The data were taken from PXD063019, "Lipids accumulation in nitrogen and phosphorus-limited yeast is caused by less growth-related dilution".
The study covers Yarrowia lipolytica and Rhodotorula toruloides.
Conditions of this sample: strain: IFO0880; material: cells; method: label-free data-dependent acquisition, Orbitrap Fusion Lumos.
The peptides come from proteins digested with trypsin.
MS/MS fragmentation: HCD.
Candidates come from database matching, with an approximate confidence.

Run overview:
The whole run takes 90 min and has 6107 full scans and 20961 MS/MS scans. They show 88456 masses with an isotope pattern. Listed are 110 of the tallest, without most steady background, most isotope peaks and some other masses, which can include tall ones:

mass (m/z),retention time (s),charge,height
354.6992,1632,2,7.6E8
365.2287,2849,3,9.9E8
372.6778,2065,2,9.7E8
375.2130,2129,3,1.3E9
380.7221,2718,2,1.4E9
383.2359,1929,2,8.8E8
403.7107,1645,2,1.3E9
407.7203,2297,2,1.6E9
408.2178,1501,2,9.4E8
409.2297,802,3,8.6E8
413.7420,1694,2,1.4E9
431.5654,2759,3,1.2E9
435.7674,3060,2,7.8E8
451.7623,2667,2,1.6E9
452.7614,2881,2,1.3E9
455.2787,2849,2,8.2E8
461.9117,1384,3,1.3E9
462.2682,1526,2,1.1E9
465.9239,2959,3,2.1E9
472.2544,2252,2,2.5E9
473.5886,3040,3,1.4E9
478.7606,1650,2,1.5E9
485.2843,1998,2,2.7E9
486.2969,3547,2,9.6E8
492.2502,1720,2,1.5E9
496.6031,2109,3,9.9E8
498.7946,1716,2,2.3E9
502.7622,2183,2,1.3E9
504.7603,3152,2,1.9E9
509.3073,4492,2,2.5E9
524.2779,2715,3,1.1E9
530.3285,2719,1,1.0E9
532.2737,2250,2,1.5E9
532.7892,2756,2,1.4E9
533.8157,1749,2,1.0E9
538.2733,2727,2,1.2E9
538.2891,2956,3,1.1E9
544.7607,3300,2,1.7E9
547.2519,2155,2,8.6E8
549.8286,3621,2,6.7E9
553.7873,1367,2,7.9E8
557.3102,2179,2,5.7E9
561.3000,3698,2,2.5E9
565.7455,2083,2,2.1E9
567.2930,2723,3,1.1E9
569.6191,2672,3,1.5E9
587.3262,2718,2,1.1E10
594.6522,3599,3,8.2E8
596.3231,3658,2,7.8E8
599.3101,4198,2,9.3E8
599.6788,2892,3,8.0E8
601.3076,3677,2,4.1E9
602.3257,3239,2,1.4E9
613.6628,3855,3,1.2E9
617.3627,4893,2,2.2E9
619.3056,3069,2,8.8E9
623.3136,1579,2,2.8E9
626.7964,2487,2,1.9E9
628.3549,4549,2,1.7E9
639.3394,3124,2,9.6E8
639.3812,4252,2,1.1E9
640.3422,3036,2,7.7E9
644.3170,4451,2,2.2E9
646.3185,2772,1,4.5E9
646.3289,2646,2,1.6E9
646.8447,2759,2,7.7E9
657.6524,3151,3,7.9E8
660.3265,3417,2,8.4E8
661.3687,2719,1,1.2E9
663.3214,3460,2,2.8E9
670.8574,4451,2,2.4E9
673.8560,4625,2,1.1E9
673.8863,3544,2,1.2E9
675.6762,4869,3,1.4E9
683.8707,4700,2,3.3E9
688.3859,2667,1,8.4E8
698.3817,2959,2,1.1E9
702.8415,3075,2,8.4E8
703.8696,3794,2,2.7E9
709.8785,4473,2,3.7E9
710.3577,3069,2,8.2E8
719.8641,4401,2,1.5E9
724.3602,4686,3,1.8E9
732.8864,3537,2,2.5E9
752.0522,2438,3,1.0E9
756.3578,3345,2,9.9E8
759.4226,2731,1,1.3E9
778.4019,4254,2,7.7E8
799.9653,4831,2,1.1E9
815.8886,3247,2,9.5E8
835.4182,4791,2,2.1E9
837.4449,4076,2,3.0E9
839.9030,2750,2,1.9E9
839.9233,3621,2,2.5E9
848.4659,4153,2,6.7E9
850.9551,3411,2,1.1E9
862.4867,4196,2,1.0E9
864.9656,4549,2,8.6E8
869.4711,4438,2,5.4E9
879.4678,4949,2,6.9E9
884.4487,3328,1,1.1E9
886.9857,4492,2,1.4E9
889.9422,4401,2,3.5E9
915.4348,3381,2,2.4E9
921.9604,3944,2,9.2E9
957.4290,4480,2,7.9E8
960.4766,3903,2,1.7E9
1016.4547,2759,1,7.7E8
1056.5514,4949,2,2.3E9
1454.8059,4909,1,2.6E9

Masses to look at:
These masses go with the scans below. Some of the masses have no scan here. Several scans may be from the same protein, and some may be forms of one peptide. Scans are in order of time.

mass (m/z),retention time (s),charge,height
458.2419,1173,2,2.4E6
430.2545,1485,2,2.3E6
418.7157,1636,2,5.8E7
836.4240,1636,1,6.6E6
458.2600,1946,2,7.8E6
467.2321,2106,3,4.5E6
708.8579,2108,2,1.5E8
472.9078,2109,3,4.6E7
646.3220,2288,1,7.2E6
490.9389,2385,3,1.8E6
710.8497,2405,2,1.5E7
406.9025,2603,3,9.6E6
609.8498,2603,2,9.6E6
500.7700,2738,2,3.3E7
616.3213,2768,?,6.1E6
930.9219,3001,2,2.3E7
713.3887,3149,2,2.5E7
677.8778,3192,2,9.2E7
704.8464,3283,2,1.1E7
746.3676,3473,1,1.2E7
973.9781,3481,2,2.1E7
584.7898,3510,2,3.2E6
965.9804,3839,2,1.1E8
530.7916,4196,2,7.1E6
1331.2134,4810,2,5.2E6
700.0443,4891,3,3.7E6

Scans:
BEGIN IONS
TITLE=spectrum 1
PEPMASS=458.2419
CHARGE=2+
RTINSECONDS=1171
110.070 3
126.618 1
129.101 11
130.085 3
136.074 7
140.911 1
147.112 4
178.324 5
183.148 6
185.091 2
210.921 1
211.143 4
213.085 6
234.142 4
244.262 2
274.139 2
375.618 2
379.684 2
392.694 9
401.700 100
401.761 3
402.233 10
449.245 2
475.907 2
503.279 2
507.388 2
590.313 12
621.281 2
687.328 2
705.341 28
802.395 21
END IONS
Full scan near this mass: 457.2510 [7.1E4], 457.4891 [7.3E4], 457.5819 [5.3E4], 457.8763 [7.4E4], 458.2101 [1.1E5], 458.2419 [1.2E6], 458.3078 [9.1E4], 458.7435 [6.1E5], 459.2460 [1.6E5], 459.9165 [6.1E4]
Peak identities: 147.112 is y1 +K | 234.142 is y2 +S | 402.233 is y4 +PA | 503.279 is y5 +T | 590.313 is y6 +S | 705.341 is y7 +D | 802.395 is y8 +P | 401.700 is y8++ | 211.143 is b2 +LP | 129.101 is y1-H2O | 130.085 is y1-NH3 | 687.328 is y7-H2O | 392.694 is y8-H2O++ | 183.148 is a2 | 185.091 is int. PD-CO | 213.085 is int. PD
Putative peptide: LPDSTPASK
Posterior probability: 0.99
Next best: none in contention
Protein: Mitochondrial transcription factor 1 (Rt10032_c03g1370, A0A511KAE8)

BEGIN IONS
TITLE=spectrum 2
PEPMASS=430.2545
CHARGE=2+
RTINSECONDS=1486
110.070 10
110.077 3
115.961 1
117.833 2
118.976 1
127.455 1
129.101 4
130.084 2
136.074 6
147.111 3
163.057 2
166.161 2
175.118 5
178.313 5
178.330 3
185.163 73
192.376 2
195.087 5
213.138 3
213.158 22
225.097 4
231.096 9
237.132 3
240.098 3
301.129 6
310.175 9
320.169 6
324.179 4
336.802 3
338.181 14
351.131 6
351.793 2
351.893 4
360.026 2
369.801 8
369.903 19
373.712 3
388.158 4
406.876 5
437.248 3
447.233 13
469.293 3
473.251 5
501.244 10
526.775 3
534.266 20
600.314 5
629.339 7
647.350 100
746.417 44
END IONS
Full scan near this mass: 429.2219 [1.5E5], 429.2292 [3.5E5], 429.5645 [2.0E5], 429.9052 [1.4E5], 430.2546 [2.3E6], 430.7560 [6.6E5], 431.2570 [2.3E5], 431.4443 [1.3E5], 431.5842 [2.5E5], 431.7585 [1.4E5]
Peak identities: 147.111 is y1 +K | 310.175 is y2 +Y | 447.233 is y3 +H | 534.266 is y4 +S | 647.350 is y5 +L | 324.179 is y5++ | 746.417 is y6 +V | 373.712 is y6++ | 213.158 is b2 +IV | 129.101 is y1-H2O | 130.084 is y1-NH3 | 629.339 is y5-H2O | 185.163 is a2 | 225.097 is int. SH | 301.129 is int. HY | 320.169 is int. LSH-H2O | 338.181 is int. LSH | 388.158 is int. SHY | 437.248 is int. VLSH | 501.244 is int. LSHY | 110.070 is imm. H | 136.074 is imm. Y
Putative peptide: IVLSHYK
Posterior probability: 0.99
Next best: none in contention
Protein: Acetyl-CoA carboxylase (FGENESH: predicted gene_1.238, A0A0K3C6V6)

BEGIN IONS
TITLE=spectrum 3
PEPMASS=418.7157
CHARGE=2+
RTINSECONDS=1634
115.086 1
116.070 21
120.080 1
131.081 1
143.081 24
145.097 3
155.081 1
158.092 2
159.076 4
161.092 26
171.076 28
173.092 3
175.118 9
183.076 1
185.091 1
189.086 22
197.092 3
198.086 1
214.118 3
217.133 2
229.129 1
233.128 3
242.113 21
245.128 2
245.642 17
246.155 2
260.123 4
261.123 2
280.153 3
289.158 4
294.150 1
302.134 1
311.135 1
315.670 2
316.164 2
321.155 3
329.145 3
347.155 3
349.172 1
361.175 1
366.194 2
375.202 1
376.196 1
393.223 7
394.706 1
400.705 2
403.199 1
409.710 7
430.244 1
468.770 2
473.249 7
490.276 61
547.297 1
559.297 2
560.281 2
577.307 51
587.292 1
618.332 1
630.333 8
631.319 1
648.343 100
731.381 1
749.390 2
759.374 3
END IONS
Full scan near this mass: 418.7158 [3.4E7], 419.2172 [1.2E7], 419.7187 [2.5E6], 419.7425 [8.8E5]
Peak identities: 175.118 is y1 +R | 246.155 is y2 +A | 393.223 is y3 +F | 490.276 is y4 +P | 245.642 is y4++ | 577.307 is y5 +S | 289.158 is y5++ | 648.343 is y6 +A | 749.390 is y7 +T | 375.202 is y7++ | 189.086 is b2 +ST | 260.123 is b3 +A | 347.155 is b4 +S | 158.092 is y1-NH3 | 229.129 is y2-NH3 | 376.196 is y3-NH3 | 473.249 is y4-NH3 | 559.297 is y5-H2O | 560.281 is y5-NH3 | 280.153 is y5-H2O++ | 630.333 is y6-H2O | 631.319 is y6-NH3 | 315.670 is y6-H2O++ | 316.164 is y6-NH3++ | 731.381 is y7-H2O | 366.194 is y7-H2O++ | 171.076 is b2-H2O | 242.113 is b3-H2O | 329.145 is b4-H2O | 161.092 is a2 | 409.710 is precursor-H2O++ | 131.081 is int. AS-CO | 145.097 is int. TA-CO | 155.081 is int. TA-H2O | 159.076 is int. AS | 173.092 is int. TA | 185.091 is int. SP | 217.133 is int. PF-CO | 245.128 is int. PF | 403.199 is int. ASPF | 120.080 is imm. F
Putative peptide: STASPFAR
Posterior probability: 0.99
Next best: none in contention
Protein: Nucleoporin NSP1 (FGENESH: predicted gene_1.148, A0A0K3C6M9)

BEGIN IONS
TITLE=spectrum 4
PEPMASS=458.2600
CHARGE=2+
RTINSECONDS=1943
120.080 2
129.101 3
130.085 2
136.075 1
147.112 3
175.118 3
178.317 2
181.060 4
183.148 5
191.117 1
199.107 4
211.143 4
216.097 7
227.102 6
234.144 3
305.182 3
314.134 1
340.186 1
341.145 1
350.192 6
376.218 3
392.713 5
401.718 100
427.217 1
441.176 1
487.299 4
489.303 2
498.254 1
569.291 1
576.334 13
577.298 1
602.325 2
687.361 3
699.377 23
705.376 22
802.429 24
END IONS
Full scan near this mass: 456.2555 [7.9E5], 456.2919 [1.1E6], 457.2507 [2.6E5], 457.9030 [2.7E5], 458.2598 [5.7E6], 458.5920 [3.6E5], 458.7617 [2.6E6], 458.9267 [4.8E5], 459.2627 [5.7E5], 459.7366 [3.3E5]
Peak identities: 147.112 is y1 +K | 234.144 is y2 +S | 305.182 is y3 +A | 376.218 is y4 +A | 489.303 is y5 +L | 576.334 is y6 +S | 705.376 is y7 +E | 802.429 is y8 +P | 401.718 is y8++ | 211.143 is b2 +LP | 340.186 is b3 +E | 427.217 is b4 +S | 129.101 is y1-H2O | 130.085 is y1-NH3 | 687.361 is y7-H2O | 392.713 is y8-H2O++ | 183.148 is a2 | 199.107 is int. PE-CO | 227.102 is int. PE | 314.134 is int. PES | 498.254 is int. PESLA | 569.291 is int. PESLAA
Putative peptide: LPESLAASK
Posterior probability: 0.99
Next best: none in contention
Protein: Acetyl-CoA carboxylase (FGENESH: predicted gene_1.238, A0A0K3C6V6)

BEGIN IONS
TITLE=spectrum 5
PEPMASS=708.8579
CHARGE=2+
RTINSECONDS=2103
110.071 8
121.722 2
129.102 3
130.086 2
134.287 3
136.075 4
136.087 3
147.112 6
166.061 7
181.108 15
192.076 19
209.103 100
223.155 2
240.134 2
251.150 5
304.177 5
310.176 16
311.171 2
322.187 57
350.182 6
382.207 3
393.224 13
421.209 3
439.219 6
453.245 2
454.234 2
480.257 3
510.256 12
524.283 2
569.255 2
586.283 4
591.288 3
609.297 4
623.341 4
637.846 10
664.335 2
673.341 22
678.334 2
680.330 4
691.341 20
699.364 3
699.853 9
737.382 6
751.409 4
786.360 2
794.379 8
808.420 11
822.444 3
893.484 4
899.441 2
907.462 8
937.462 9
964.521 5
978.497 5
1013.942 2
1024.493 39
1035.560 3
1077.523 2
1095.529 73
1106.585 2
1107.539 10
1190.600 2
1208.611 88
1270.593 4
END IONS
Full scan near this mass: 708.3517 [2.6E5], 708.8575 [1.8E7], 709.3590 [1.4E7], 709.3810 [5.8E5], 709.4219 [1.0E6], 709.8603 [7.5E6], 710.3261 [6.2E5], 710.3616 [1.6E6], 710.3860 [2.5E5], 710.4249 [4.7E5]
Peak identities: 147.112 is y1 +K | 310.176 is y2 +Y | 439.219 is y3 +E | 510.256 is y4 +A | 623.341 is y5 +I | 737.382 is y6 +N | 808.420 is y7 +A | 937.462 is y8 +E | 1024.493 is y9 +S | 1095.529 is y10 +A | 1208.611 is y11 +L | 673.341 is y12++ +H | 209.103 is b2 +AH | 322.187 is b3 +L | 393.224 is b4 +A | 480.257 is b5 +S | 609.297 is b6 +E | 680.330 is b7 +A | 794.379 is b8 +N | 907.462 is b9 +I | 454.234 is b9++ | 978.497 is b10 +A | 1107.539 is b11 +E | 1270.593 is b12 +Y | 129.102 is y1-H2O | 130.086 is y1-NH3 | 421.209 is y3-H2O | 1077.523 is y10-H2O | 1190.600 is y11-H2O | 664.335 is y12-H2O++ | 304.177 is b3-H2O | 591.288 is b6-H2O | 181.108 is a2 | 699.853 is precursor-H2O++ | 223.155 is int. HL-CO | 251.150 is int. HL | 110.071 is imm. H | 136.075 is imm. Y
Putative peptide: AHLASEANIAEYK
Posterior probability: 0.99
Next best: none in contention
Protein: Acetyl-CoA carboxylase (FGENESH: predicted gene_1.238, A0A0K3C6V6)

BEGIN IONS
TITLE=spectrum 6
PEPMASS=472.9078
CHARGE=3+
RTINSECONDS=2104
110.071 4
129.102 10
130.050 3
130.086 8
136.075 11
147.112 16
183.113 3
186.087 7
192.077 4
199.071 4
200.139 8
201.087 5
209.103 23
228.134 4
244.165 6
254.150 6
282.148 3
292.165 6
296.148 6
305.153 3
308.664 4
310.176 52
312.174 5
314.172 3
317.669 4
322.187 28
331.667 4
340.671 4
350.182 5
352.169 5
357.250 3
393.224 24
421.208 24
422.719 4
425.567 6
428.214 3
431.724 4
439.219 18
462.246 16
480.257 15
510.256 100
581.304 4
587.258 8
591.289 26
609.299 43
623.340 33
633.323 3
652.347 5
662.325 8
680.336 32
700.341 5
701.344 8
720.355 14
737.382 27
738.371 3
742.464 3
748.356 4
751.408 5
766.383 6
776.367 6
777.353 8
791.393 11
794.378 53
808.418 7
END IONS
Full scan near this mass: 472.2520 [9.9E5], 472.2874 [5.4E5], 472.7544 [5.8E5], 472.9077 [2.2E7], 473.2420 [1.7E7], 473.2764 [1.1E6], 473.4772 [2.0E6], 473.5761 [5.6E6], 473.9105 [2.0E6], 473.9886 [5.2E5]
Same neutral mass as scan 5, in a different charge state and at about the same time. Recurring here: that scan's b8, y1, y2, y3, y4, y5, y6 and y7.
Peak identities: 147.112 is y1 +K | 310.176 is y2 +Y | 439.219 is y3 +E | 510.256 is y4 +A | 623.340 is y5 +I | 312.174 is y5++ | 737.382 is y6 +N | 808.418 is y7 +A | 209.103 is b2 +AH | 322.187 is b3 +L | 393.224 is b4 +A | 480.257 is b5 +S | 609.299 is b6 +E | 305.153 is b6++ | 680.336 is b7 +A | 340.671 is b7++ | 794.378 is b8 +N | 129.102 is y1-H2O | 130.086 is y1-NH3 | 292.165 is y2-H2O | 421.208 is y3-H2O | 720.355 is y6-NH3 | 791.393 is y7-NH3 | 462.246 is b5-H2O | 591.289 is b6-H2O | 296.148 is b6-H2O++ | 662.325 is b7-H2O | 331.667 is b7-H2O++ | 776.367 is b8-H2O | 777.353 is b8-NH3 | 581.304 is a6 | 766.383 is a8 | 186.087 is int. AN | 200.139 is int. NI-CO | 201.087 is int. EA | 228.134 is int. NI | 314.172 is int. IAE | 428.214 is int. EANI | 110.071 is imm. H | 136.075 is imm. Y
Putative peptide: AHLASEANIAEYK
Posterior probability: 0.98
Next best: none in contention
Protein: Acetyl-CoA carboxylase (FGENESH: predicted gene_1.238, A0A0K3C6V6)

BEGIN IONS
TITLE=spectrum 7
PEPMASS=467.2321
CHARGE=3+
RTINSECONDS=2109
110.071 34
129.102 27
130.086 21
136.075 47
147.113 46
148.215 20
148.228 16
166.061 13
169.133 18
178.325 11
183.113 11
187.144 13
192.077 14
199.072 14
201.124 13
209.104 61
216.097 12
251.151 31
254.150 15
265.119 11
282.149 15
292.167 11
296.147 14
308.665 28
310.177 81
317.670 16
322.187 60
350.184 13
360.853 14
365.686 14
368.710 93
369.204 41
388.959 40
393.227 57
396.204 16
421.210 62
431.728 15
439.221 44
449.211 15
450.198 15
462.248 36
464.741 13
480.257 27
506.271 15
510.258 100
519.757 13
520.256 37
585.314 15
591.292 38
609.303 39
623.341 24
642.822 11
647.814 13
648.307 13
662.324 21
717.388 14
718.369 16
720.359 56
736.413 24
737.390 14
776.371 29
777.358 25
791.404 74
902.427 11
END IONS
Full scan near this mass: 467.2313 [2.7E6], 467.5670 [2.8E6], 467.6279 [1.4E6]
Relative to scan 5, this peptide measures about 17.03 Da lighter. Recurring here: that scan's b4, b5, b6, y1, y2, y3, y4 and y5. Moved by the same mass: that scan's b8 to 777.358, y6 to 720.359, y7 to 791.404.
Peak identities: 147.113 is y1 +K | 310.177 is y2 +Y | 439.221 is y3 +E | 510.258 is y4 +A | 623.341 is y5 +I | 720.359 is y6 +N[-17.0265] | 791.404 is y7 +A | 396.204 is y7++ | 209.104 is b2 +AH | 322.187 is b3 +L | 393.227 is b4 +A | 480.257 is b5 +S | 609.303 is b6 +E | 777.358 is b8 +AN[-17.0265] | 129.102 is y1-H2O | 130.086 is y1-NH3 | 292.167 is y2-H2O | 421.210 is y3-H2O | 902.427 is y8-H2O | 462.248 is b5-H2O | 591.292 is b6-H2O | 296.147 is b6-H2O++ | 662.324 is b7-H2O | 251.151 is int. HL | 282.149 is int. AN[-17.0265]I | 110.071 is imm. H | 136.075 is imm. Y
Putative peptide: AHLASEAN[-17.0265]IAEYK
Posterior probability: 0.75
Next best: none in contention
Protein: Acetyl-CoA carboxylase (FGENESH: predicted gene_1.238, A0A0K3C6V6), if the peptide is right

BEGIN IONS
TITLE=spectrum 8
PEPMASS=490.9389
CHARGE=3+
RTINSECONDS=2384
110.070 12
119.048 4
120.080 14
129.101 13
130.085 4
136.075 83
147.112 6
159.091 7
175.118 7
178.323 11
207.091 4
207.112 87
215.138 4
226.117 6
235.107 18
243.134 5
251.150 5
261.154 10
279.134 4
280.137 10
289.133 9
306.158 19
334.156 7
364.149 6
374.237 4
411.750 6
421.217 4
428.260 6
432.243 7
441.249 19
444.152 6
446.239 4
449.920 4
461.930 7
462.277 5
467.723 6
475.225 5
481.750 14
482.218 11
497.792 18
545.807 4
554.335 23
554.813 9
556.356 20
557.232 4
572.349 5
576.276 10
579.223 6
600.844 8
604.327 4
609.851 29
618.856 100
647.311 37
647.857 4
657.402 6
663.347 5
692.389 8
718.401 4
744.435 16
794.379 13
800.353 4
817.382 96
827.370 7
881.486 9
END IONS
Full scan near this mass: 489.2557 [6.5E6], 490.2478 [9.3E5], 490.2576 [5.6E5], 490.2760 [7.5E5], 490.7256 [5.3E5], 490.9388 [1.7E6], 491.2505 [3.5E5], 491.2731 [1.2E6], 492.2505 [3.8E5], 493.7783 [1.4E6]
Peak identities: 147.112 is y1 +K | 556.356 is y5 | 657.402 is y6 +T | 744.435 is y7 +S | 881.486 is y8 +H | 441.249 is y8++ | 497.792 is y9++ +I | 554.335 is y10++ +I | 618.856 is y11++ +E | 692.389 is y12++ +F | 461.930 is y12+++ | 235.107 is b2 +SF | 364.149 is b3 +E | 129.101 is y1-H2O | 130.085 is y1-NH3 | 432.243 is y8-H2O++ | 609.851 is y11-H2O++ | 207.112 is a2 | 215.138 is int. EI-CO | 243.134 is int. EI | 251.150 is int. IH | 110.070 is imm. H | 120.080 is imm. F
Putative peptide: SFEIIHSTPGVRK
Posterior probability: 0.99
Next best: none in contention
Protein: Mitochondrial transcription factor 1 (Rt10032_c03g1370, A0A511KAE8)

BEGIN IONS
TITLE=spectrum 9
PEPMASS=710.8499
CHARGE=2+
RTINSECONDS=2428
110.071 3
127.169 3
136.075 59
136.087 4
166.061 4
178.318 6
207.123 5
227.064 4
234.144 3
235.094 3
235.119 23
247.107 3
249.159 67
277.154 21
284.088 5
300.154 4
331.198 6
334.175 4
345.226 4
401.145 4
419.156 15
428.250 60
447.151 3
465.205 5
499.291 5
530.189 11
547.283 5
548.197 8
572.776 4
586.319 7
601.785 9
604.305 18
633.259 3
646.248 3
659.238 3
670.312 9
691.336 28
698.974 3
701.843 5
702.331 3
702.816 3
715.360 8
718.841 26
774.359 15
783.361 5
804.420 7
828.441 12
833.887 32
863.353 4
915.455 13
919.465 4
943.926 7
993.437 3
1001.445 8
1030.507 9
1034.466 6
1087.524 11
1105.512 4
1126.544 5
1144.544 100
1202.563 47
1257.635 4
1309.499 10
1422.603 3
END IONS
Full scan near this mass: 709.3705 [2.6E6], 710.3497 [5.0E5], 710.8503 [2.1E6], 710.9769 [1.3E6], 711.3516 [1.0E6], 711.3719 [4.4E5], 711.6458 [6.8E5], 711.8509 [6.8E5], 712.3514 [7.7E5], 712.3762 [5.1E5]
Peak identities: 234.144 is y2 +SK | 331.198 is y3 +P | 428.250 is y4 +P | 499.291 is y5 +A | 586.319 is y6 +S | 715.360 is y7 +E | 828.441 is y8 +L | 1030.507 is y10 +N[+0.9840]S | 1087.524 is y11 +G | 1144.544 is y12 +G | 572.776 is y12++ | 1257.635 is y13 +L | 277.154 is b2 +YL | 334.175 is b3 +G | 993.437 is b10 | 1126.544 is y12-H2O | 249.159 is a2 | 701.843 is precursor-H2O++ | 702.331 is precursor-NH3++ | 136.075 is imm. Y
Putative peptide: YLGGN[+0.9840]SLESAPPSK
Posterior probability: 0.98
Next best: none in contention
Protein: Acetyl-CoA carboxylase (FGENESH: predicted gene_1.238, A0A0K3C6V6)

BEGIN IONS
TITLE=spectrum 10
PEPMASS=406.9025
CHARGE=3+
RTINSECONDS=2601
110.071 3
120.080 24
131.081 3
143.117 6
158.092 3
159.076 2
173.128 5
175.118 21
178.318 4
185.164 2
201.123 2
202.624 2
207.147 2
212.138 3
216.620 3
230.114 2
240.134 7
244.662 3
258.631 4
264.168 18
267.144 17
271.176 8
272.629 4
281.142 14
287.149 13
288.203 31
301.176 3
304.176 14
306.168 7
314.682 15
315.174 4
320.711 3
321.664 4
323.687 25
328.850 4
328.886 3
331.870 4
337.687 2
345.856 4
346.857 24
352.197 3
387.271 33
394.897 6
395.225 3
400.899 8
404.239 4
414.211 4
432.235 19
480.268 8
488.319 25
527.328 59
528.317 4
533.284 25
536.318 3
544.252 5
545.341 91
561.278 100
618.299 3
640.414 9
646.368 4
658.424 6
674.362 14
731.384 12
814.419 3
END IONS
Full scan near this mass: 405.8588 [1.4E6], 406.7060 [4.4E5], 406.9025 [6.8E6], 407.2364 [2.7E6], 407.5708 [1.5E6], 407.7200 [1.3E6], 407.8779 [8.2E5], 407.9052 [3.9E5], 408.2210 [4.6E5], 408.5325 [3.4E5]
Peak identities: 175.118 is y1 +R | 288.203 is y2 +L | 387.271 is y3 +V | 488.319 is y4 +T | 244.662 is y4++ | 545.341 is y5 +G | 658.424 is y6 +L | 536.318 is y9++ +RQE | 304.176 is b2 +FR | 432.235 is b3 +Q | 216.620 is b3++ | 561.278 is b4 +E | 281.142 is b4++ | 674.362 is b5 +L | 337.687 is b5++ | 731.384 is b6 +G | 158.092 is y1-NH3 | 271.176 is y2-NH3 | 527.328 is y5-H2O | 528.317 is y5-NH3 | 264.168 is y5-H2O++ | 640.414 is y6-H2O | 320.711 is y6-H2O++ | 287.149 is b2-NH3 | 544.252 is b4-NH3 | 272.629 is b4-NH3++ | 814.419 is b7-H2O | 404.239 is a3 | 533.284 is a4 | 646.368 is a5 | 400.899 is precursor-H2O+++ | 131.081 is int. GT-CO | 159.076 is int. GT | 173.128 is int. TV-CO | 201.123 is int. TV | 414.211 is int. RQE | 120.080 is imm. F
Putative peptide: FRQELGTVLR
Posterior probability: 0.99
Next best: none in contention
Protein: Acetyl-CoA carboxylase (FGENESH: predicted gene_1.238, A0A0K3C6V6)

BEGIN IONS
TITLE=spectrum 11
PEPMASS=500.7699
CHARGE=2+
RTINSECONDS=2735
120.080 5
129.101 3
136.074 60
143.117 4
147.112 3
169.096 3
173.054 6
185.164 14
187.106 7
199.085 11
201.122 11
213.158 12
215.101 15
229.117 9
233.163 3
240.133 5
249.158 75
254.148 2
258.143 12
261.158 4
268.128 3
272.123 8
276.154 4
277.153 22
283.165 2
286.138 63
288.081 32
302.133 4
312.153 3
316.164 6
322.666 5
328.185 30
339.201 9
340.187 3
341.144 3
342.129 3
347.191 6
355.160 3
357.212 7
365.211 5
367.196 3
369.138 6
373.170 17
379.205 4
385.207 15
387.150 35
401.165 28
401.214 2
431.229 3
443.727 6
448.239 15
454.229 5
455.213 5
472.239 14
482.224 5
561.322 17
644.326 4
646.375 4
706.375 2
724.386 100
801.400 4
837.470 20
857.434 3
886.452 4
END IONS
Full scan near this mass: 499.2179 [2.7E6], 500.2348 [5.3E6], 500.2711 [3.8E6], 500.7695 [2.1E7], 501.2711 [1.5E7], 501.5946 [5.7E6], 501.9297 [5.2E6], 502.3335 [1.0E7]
Peak identities: 147.112 is y1 +K | 276.154 is y2 +E | 347.191 is y3 +A | 448.239 is y4 +T | 561.322 is y5 +L | 724.386 is y6 +Y | 837.470 is y7 +L | 277.153 is b2 +YL | 129.101 is y1-H2O | 258.143 is y2-H2O | 706.375 is y6-H2O | 249.158 is a2 | 302.133 is int. TAE | 136.074 is imm. Y
Putative peptide: YLYLTAEK
Posterior probability: 0.99
Next best: none in contention
Protein: Acetyl-CoA carboxylase (FGENESH: predicted gene_1.238, A0A0K3C6V6)

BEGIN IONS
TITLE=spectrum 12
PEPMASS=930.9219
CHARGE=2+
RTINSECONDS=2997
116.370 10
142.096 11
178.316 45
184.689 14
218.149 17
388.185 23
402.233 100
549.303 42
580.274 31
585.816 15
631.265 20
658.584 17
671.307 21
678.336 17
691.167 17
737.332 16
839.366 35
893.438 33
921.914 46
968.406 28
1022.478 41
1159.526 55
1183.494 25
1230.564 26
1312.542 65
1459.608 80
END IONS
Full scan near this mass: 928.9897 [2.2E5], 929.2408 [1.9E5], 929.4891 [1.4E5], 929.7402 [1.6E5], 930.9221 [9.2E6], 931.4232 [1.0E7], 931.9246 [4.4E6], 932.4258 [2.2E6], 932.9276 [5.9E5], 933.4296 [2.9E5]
Peak identities: 218.149 is y2 +AK | 402.233 is y4 +PS | 549.303 is y5 +F | 678.336 is y6 +E | 893.438 is y9 +SGA | 1022.478 is y10 +E | 1159.526 is y11 +H | 580.274 is y11++ | 1230.564 is y12 +A | 737.332 is y14++ +DQ | 388.185 is b3 +[-17.0265]-QYI | 631.265 is b5 +DQ | 839.366 is b7 +AH | 968.406 is b8 +E | 1183.494 is b11 +SGA | 1312.542 is b12 +E | 1459.608 is b13 +F | 671.307 is y13-NH3++ | 921.914 is precursor-H2O++
Putative peptide: [-17.0265]-QYIDQAHESGAEFPSAK
Posterior probability: 0.99
Next best: none in contention
Protein: Acetyl-CoA carboxylase (FGENESH: predicted gene_1.238, A0A0K3C6V6)

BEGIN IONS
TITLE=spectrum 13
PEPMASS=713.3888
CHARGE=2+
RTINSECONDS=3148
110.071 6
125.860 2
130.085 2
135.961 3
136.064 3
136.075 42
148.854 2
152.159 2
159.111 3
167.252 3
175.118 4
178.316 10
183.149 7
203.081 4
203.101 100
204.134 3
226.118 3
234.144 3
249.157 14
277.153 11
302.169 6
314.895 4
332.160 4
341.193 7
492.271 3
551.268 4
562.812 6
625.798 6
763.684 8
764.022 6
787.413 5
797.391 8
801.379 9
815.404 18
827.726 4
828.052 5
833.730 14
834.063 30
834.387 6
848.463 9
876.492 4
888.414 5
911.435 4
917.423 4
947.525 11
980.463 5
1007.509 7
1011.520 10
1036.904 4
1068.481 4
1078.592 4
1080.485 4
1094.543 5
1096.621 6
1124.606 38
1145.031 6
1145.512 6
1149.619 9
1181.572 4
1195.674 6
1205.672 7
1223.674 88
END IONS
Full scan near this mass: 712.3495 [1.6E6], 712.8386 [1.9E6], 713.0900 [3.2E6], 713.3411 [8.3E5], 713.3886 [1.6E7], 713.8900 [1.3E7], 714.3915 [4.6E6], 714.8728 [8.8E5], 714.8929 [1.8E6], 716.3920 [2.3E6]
Peak identities: 203.101 is y2 +PS | 302.169 is y3 +V | 1078.592 is y10 | 1149.619 is y11 +A | 277.153 is b2 +YL | 815.404 is b7 | 1011.520 is b9 +PV | 1124.606 is b10 +I | 562.812 is b10++ | 1223.674 is b11 +V | 797.391 is b7-H2O | 1205.672 is b11-H2O | 249.157 is a2 | 1195.674 is a11 | 110.071 is imm. H | 136.075 is imm. Y
Putative peptide: YLATQTHPVIVPS
Posterior probability: 0.99
Next best: none in contention
Protein: Chromatin structure-remodeling complex subunit RSC8 (Rt10032_c11g4528, A0A511KJF5)

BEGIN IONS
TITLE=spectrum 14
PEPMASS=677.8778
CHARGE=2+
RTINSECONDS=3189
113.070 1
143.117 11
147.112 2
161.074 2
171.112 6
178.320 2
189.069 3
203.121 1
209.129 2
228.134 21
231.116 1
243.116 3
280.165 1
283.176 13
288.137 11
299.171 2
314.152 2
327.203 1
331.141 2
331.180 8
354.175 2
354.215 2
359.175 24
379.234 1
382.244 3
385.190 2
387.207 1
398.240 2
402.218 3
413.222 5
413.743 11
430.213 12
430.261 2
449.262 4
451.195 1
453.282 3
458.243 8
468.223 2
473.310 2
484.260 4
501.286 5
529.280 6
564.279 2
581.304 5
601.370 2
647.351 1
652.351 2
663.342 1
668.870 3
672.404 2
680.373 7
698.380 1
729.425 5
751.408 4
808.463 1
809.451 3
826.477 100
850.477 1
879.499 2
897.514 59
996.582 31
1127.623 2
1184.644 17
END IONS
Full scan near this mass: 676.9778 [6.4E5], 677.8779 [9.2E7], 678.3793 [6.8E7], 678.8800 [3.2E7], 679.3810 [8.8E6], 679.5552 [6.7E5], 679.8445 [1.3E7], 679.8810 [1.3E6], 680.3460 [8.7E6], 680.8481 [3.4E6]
Peak identities: 147.112 is y1 +K | 473.310 is y4 +NLV | 601.370 is y5 +Q | 672.404 is y6 +A | 729.425 is y7 +G | 826.477 is y8 +P | 413.743 is y8++ | 897.514 is y9 +A | 449.262 is y9++ | 996.582 is y10 +V | 1127.623 is y11 +M | 1184.644 is y12 +G | 171.112 is b2 +AV | 228.134 is b3 +G | 359.175 is b4 +M | 458.243 is b5 +V | 529.280 is b6 +A | 809.451 is y8-NH3 | 143.117 is a2 | 331.180 is a4 | 501.286 is a6 | 668.870 is precursor-H2O++ | 161.074 is int. GM-CO | 189.069 is int. GM | 203.121 is int. MV-CO | 231.116 is int. MV | 288.137 is int. VGM | 327.203 is int. NLV | 354.175 is int. PGAQ | 387.207 is int. VGMV | 468.223 is int. PGAQN | 581.304 is int. PGAQNL
Putative peptide: AVGMVAPGAQNLVK
Posterior probability: 0.99
Next best: none in contention
Protein: Mitochondrial transcription factor 1 (Rt10032_c03g1370, A0A511KAE8)

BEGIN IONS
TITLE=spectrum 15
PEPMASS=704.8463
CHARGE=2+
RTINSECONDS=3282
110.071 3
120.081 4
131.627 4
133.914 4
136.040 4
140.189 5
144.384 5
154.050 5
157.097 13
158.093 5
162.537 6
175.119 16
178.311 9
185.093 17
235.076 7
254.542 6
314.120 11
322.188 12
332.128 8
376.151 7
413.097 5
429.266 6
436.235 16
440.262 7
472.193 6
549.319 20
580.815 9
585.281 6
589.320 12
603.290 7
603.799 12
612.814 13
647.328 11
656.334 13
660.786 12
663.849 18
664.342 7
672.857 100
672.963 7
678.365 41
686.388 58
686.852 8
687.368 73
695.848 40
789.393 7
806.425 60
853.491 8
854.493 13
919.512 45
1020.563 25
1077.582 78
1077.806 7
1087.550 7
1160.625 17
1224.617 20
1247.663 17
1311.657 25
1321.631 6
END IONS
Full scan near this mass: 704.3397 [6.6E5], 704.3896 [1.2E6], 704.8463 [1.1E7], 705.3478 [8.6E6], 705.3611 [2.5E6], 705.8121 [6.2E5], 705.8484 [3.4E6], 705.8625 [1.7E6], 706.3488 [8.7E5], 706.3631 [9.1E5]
Peak identities: 175.119 is y1 +R | 322.188 is y2 +F | 436.235 is y3 +N | 549.319 is y4 +L | 678.365 is y5 +E | 806.425 is y6 +Q | 919.512 is y7 +L | 1020.563 is y8 +T | 1077.582 is y9 +G | 1224.617 is y10 +M[+15.9949] | 612.814 is y10++ | 1311.657 is y11 +S | 656.334 is y11++ | 185.093 is b2 +PS | 332.128 is b3 +M[+15.9949] | 603.290 is b6 +GTL | 158.093 is y1-NH3 | 789.393 is y6-NH3 | 1160.625 is y10-CH4SO | 580.815 is y10-CH4SO++ | 603.799 is y10-H2O++ | 647.328 is y11-H2O++ | 314.120 is b3-H2O | 472.193 is b5-H2O | 585.281 is b6-H2O | 157.097 is a2 | 672.857 is precursor-CH4SO++ | 695.848 is precursor-H2O++ | 235.076 is int. SM[+15.9949] | 120.081 is imm. F
Putative peptide: PSM[+15.9949]GTLQELNFR
Posterior probability: 0.99
Next best: none in contention
Protein: Acetyl-CoA carboxylase (FGENESH: predicted gene_1.238, A0A0K3C6V6)

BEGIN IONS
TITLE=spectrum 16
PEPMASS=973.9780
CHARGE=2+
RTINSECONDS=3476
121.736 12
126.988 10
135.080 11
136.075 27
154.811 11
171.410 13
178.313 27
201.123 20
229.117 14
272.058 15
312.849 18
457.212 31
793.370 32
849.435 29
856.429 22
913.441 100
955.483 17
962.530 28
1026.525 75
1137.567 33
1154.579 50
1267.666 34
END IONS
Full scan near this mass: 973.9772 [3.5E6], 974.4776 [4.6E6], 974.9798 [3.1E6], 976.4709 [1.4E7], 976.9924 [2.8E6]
Peak identities: 457.212 is y3 +M[+15.9949]YK | 856.429 is y7 | 913.441 is y8 +G | 1026.525 is y9 +L | 1154.579 is y10 +Q | 1267.666 is y11 +L | 229.117 is b2 +EV | 793.370 is b7 | 962.530 is y9-CH4SO | 1137.567 is y10-NH3 | 201.123 is a2 | 136.075 is imm. Y
Putative peptide: EVYSSNLQLGGTQIM[+15.9949]YK
Posterior probability: 0.90
Next best: none in contention
Protein: Acetyl-CoA carboxylase (FGENESH: predicted gene_1.238, A0A0K3C6V6)

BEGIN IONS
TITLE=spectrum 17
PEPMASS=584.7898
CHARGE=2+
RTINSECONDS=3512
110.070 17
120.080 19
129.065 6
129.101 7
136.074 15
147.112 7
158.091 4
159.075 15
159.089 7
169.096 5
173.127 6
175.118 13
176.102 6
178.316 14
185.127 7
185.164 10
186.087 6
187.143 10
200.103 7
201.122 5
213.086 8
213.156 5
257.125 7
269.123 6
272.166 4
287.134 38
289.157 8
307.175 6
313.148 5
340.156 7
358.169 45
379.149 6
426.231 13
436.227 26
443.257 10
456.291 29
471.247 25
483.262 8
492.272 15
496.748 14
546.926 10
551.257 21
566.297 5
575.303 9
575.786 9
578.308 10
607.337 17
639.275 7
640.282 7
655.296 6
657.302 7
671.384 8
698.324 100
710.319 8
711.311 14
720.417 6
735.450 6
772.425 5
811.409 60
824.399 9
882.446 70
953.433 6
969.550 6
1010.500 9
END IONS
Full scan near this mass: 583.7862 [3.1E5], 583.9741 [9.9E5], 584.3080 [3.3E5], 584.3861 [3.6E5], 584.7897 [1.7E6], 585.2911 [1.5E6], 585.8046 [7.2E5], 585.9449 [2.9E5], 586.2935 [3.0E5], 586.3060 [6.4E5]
Peak identities: 175.118 is y1 +R | 289.157 is y2 +N | 436.227 is y3 +F | 551.257 is y4 +D | 698.324 is y5 +F | 811.409 is y6 +I | 882.446 is y7 +A | 1010.500 is y8 +Q | 159.075 is b2 +TG | 287.134 is b3 +Q | 358.169 is b4 +A | 471.247 is b5 +I | 158.091 is y1-NH3 | 496.748 is y8-H2O++ | 269.123 is b3-H2O | 340.156 is b4-H2O | 443.257 is a5 | 575.786 is precursor-H2O++ | 185.127 is int. AI | 186.087 is int. GQ | 200.103 is int. QA | 257.125 is int. GQA | 120.080 is imm. F
Putative peptide: TGQAIFDFNR
Posterior probability: 0.99
Next best: none in contention
Protein: Acetyl-CoA carboxylase (FGENESH: predicted gene_1.238, A0A0K3C6V6)

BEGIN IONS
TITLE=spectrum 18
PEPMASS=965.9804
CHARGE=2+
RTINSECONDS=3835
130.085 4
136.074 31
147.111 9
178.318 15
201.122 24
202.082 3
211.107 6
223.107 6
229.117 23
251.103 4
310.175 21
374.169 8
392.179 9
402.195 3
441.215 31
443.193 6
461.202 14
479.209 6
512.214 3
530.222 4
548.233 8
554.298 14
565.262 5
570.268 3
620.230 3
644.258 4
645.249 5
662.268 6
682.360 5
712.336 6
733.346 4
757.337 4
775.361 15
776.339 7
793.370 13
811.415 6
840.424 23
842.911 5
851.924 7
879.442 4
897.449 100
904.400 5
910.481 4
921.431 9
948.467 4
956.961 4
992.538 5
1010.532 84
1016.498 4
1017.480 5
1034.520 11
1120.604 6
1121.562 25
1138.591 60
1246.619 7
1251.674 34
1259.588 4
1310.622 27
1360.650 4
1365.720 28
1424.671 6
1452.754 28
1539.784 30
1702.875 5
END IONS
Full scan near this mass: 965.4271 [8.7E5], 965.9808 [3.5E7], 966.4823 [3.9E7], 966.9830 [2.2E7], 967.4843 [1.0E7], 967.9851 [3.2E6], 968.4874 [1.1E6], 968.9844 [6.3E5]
Compared with scan 16, this peptide measures about 16.00 Da lighter. The peaks in common include that scan's b2 and b7. Shifted by that mass: scan 16's y3 to 441.215, y7 to 840.424, y8 to 897.449, y9 to 1010.532, y10 to 1138.591.
Peak identities: 147.111 is y1 +K | 310.175 is y2 +Y | 441.215 is y3 +M | 554.298 is y4 +I | 682.360 is y5 +Q | 840.424 is y7 +GT | 897.449 is y8 +G | 1010.532 is y9 +L | 1138.591 is y10 +Q | 1251.674 is y11 +L | 1365.720 is y12 +N | 1452.754 is y13 +S | 1539.784 is y14 +S | 851.924 is y15++ +Y | 229.117 is b2 +EV | 392.179 is b3 +Y | 479.209 is b4 +S | 793.370 is b7 +SNL | 921.431 is b8 +Q | 1034.520 is b9 +L | 130.085 is y1-NH3 | 879.442 is y8-H2O | 1121.562 is y10-NH3 | 842.911 is y15-H2O++ | 211.107 is b2-H2O | 374.169 is b3-H2O | 461.202 is b4-H2O | 548.233 is b5-H2O | 662.268 is b6-H2O | 775.361 is b7-H2O | 776.339 is b7-NH3 | 904.400 is b8-NH3 | 1016.498 is b9-H2O | 1017.480 is b9-NH3 | 1360.650 is b13-NH3 | 201.122 is a2 | 956.961 is precursor-H2O++ | 202.082 is int. SN | 223.107 is int. YS-CO | 251.103 is int. YS | 402.195 is int. SSNL | 136.074 is imm. Y
Putative peptide: EVYSSNLQLGGTQIMYK
Posterior probability: 0.99
Next best: none in contention
Protein: Acetyl-CoA carboxylase (FGENESH: predicted gene_1.238, A0A0K3C6V6)

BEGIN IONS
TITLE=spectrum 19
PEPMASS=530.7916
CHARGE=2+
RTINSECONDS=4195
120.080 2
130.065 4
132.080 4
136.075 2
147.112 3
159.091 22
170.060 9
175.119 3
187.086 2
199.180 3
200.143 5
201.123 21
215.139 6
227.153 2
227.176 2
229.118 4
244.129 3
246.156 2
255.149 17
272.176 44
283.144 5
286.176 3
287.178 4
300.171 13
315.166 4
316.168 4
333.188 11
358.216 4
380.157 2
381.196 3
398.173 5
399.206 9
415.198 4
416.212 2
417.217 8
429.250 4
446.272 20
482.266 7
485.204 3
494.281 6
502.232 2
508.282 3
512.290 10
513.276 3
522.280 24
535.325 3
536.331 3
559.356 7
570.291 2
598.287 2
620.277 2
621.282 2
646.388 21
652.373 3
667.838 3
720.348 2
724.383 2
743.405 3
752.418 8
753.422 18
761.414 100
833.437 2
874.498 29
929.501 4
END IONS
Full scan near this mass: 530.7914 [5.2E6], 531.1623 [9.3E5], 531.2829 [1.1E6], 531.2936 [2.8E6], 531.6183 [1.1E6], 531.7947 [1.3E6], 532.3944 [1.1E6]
Peak identities: 175.119 is y1 +R | 246.156 is y2 +A | 333.188 is y3 +S | 446.272 is y4 +I | 559.356 is y5 +L | 646.388 is y6 +S | 761.414 is y7 +D | 874.498 is y8 +L | 300.171 is b2 +WL | 415.198 is b3 +D | 502.232 is b4 +S | 429.250 is y4-NH3 | 743.405 is y7-H2O | 272.176 is a2 | 522.280 is precursor-NH3++ | 199.180 is int. LI-CO | 201.123 is int. SL | 227.176 is int. LI | 229.118 is int. LD | 159.091 is imm. W
Putative peptide: WLDSLISAR
Posterior probability: 0.99
Next best: none in contention
Protein: Acetyl-CoA carboxylase (FGENESH: predicted gene_1.238, A0A0K3C6V6)

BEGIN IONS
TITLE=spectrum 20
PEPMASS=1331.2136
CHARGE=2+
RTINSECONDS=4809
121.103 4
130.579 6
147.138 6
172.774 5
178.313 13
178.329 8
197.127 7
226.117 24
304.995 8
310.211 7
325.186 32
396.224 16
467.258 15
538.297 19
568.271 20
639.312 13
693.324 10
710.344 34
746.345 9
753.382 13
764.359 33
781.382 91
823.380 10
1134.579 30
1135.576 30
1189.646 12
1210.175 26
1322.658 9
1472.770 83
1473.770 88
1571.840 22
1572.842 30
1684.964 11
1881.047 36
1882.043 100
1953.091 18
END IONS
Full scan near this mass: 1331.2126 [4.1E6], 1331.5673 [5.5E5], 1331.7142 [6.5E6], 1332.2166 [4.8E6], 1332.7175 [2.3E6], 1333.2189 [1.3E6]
Peak identities: 1134.579 is y10 | 1472.770 is y13 +PLQ | 1571.840 is y14 +V | 1881.047 is y17 +PVI | 568.271 is b5 | 639.312 is b6 +A | 710.344 is b7 +A | 781.382 is b8 +A | 1189.646 is b12 | 693.324 is b7-NH3 | 764.359 is b8-NH3 | 753.382 is a8 | 197.127 is int. PV | 226.117 is int. PQ | 310.211 is int. PVI | 325.186 is int. PQV | 396.224 is int. PQVA | 467.258 is int. PQVAA | 538.297 is int. PQVAAA | 1135.576 is y10 13C | 1473.770 is y13 13C | 1572.842 is y14 13C
Putative peptide: NEPQVAAAPVIVPLQPTIAEQNAYK
Posterior probability: 0.90
Next best: none in contention
Protein: BY PROTMAP: gi|472586964|gb|EMS24463.1| SWI/SNF family DNA-dependent ATPase Ris1 [Rhodosporidium toruloides NP11] gi|647394852|emb|CDR36086.1| RHTO0S01e13960g1_1 [Rhodosporidium toruloides] (FGENESH: predicted gene_2.294, A0A0K3C6G7)

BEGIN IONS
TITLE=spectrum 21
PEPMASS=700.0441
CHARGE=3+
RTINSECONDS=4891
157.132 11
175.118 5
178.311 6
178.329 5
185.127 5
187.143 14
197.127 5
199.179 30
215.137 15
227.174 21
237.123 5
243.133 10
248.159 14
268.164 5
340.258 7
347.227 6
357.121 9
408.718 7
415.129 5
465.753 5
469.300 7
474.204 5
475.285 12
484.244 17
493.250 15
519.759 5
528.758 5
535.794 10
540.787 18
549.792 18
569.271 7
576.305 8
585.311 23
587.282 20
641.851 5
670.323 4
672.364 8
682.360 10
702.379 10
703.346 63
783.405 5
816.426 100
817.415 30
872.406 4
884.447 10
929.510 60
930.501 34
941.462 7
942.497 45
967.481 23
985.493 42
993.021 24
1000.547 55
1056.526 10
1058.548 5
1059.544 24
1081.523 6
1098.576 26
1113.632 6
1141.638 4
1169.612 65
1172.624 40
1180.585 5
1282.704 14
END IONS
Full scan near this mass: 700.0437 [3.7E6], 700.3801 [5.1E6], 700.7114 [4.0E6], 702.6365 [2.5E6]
Peak identities: 248.159 is y2 +TK | 347.227 is y3 +V | 475.285 is y5 +GA | 703.346 is y6 +C[+125.0477] | 816.426 is y7 +I | 408.718 is y7++ | 929.510 is y8 +I | 1000.547 is y9 +A | 1113.632 is y10 +L | 942.497 is y17++ | 993.021 is y18++ +T | 215.137 is b2 +LT | 783.405 is b7 | 884.447 is b8 +T | 985.493 is b9 +T | 493.250 is b9++ | 1098.576 is b10 +L | 549.792 is b10++ | 1169.612 is b11 +A | 585.311 is b11++ | 1282.704 is b12 +I | 641.851 is b12++ | 197.127 is b2-H2O | 268.164 is b3-H2O | 967.481 is b9-H2O | 484.244 is b9-H2O++ | 540.787 is b10-H2O++ | 576.305 is b11-H2O++ | 187.143 is a2 | 157.132 is int. LA-CO | 185.127 is int. LA | 199.179 is int. II-CO | 227.174 is int. II | 357.121 is int. C[+125.0477]GA
Putative peptide: LTAERPDTTLAIIC[+125.0477]GAVTK
Posterior probability: 0.99
Next best: none in contention
Protein: Acetyl-CoA carboxylase (FGENESH: predicted gene_1.238, A0A0K3C6V6)

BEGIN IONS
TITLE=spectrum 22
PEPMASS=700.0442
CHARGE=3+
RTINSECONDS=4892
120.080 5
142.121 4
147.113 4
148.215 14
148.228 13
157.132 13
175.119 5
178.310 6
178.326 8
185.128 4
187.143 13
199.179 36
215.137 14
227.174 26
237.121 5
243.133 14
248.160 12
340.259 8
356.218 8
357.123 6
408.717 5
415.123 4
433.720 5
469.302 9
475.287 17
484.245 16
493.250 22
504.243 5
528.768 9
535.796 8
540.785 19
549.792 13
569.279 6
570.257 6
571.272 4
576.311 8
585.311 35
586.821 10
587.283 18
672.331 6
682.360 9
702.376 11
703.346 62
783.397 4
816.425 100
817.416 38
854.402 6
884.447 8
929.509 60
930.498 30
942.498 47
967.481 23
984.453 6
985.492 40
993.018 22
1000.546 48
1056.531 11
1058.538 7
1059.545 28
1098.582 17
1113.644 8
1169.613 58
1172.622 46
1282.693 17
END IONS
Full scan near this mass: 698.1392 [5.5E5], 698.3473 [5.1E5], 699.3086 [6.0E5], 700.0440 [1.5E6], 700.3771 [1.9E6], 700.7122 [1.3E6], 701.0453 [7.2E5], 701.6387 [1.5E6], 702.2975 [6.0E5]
The same precursor as scan 21 and at about the same time. The peaks in common include scan 21's y5, y6, y7, y7++, y8, y9, y17++ and y18++.
Peak identities: 147.113 is y1 +K | 248.160 is y2 +T | 475.287 is y5 +GAV | 703.346 is y6 +C[+125.0477] | 816.425 is y7 +I | 408.717 is y7++ | 929.509 is y8 +I | 1000.546 is y9 +A | 942.498 is y17++ | 993.018 is y18++ +T | 215.137 is b2 +LT | 783.397 is b7 | 884.447 is b8 +T | 985.492 is b9 +T | 493.250 is b9++ | 1098.582 is b10 +L | 549.792 is b10++ | 1169.613 is b11 +A | 585.311 is b11++ | 1282.693 is b12 +I | 433.720 is b8-H2O++ | 967.481 is b9-H2O | 484.245 is b9-H2O++ | 540.785 is b10-H2O++ | 187.143 is a2 | 157.132 is int. LA-CO | 185.128 is int. LA | 199.179 is int. II-CO | 227.174 is int. II | 357.123 is int. C[+125.0477]GA
Putative peptide: LTAERPDTTLAIIC[+125.0477]GAVTK
Posterior probability: 0.99
Next best: none in contention
Protein: Acetyl-CoA carboxylase (FGENESH: predicted gene_1.238, A0A0K3C6V6)

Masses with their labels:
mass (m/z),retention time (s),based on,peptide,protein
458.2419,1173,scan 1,LPDSTPASK,Mitochondrial transcription factor 1 (A0A511KAE8)
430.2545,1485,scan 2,IVLSHYK,Acetyl-CoA carboxylase (A0A0K3C6V6)
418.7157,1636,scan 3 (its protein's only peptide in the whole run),STASPFAR,Nucleoporin NSP1 (A0A0K3C6M9) (rests on one peptide)
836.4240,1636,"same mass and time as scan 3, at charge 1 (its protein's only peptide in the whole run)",STASPFAR,Nucleoporin NSP1 (A0A0K3C6M9) (rests on one peptide)
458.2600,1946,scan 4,LPESLAASK,Acetyl-CoA carboxylase (A0A0K3C6V6)
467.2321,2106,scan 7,AHLASEAN[-17.0265]IAEYK (uncertain),"Acetyl-CoA carboxylase (A0A0K3C6V6), if the peptide is right"
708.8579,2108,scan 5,AHLASEANIAEYK,Acetyl-CoA carboxylase (A0A0K3C6V6)
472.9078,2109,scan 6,AHLASEANIAEYK,Acetyl-CoA carboxylase (A0A0K3C6V6)
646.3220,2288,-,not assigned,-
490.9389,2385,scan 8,SFEIIHSTPGVRK,Mitochondrial transcription factor 1 (A0A511KAE8)
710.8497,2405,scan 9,YLGGN[+0.9840]SLESAPPSK,Acetyl-CoA carboxylase (A0A0K3C6V6)
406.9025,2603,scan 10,FRQELGTVLR,Acetyl-CoA carboxylase (A0A0K3C6V6)
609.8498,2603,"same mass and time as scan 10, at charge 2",FRQELGTVLR,Acetyl-CoA carboxylase (A0A0K3C6V6)
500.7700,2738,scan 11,YLYLTAEK,Acetyl-CoA carboxylase (A0A0K3C6V6)
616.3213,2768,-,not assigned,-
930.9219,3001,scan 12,[-17.0265]-QYIDQAHESGAEFPSAK,Acetyl-CoA carboxylase (A0A0K3C6V6)
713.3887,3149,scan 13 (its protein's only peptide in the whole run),YLATQTHPVIVPS,Chromatin structure-remodeling complex subunit RSC8 (A0A511KJF5) (rests on one peptide)
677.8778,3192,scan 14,AVGMVAPGAQNLVK,Mitochondrial transcription factor 1 (A0A511KAE8)
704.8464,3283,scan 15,PSM[+15.9949]GTLQELNFR,Acetyl-CoA carboxylase (A0A0K3C6V6)
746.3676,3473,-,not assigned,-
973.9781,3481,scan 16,EVYSSNLQLGGTQIM[+15.9949]YK,Acetyl-CoA carboxylase (A0A0K3C6V6)
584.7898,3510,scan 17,TGQAIFDFNR,Acetyl-CoA carboxylase (A0A0K3C6V6)
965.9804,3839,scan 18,EVYSSNLQLGGTQIMYK,Acetyl-CoA carboxylase (A0A0K3C6V6)
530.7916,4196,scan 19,WLDSLISAR,Acetyl-CoA carboxylase (A0A0K3C6V6)
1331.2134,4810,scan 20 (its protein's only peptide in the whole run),NEPQVAAAPVIVPLQPTIAEQNAYK,BY PROTMAP: gi|472586964|gb|EMS24463.1| SWI/SNF family DNA-dependent ATPase Ris1 [Rhodosporidium toruloides NP11] gi|647394852|emb|CDR36086.1| RHTO0S01e13960g1_1 [Rhodosporidium toruloides] (A0A0K3C6G7) (rests on one peptide)
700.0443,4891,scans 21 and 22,LTAERPDTTLAIIC[+125.0477]GAVTK,Acetyl-CoA carboxylase (A0A0K3C6V6)

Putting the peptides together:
- Scans 1, 8 and 14: 3 peptides of Mitochondrial transcription factor 1 (Rt10032_c03g1370, A0A511KAE8). These scans cover residues 128-136, 265-277 and 586-599 of its 648 residues.
- Scans 2, 4, 5, 6, 9, 10, 11, 12, 15, 16, 17, 18, 19, 21 and 22: 12 peptides of Acetyl-CoA carboxylase (FGENESH: predicted gene_1.238, A0A0K3C6V6). These scans cover residues 33-46, 160-168, 470-481, 561-601, 864-880, 965-971, 1187-1196, 1656-1663, 1769-1785 and 1934-1943 of its 2233 residues. Scan 7 may belong here too.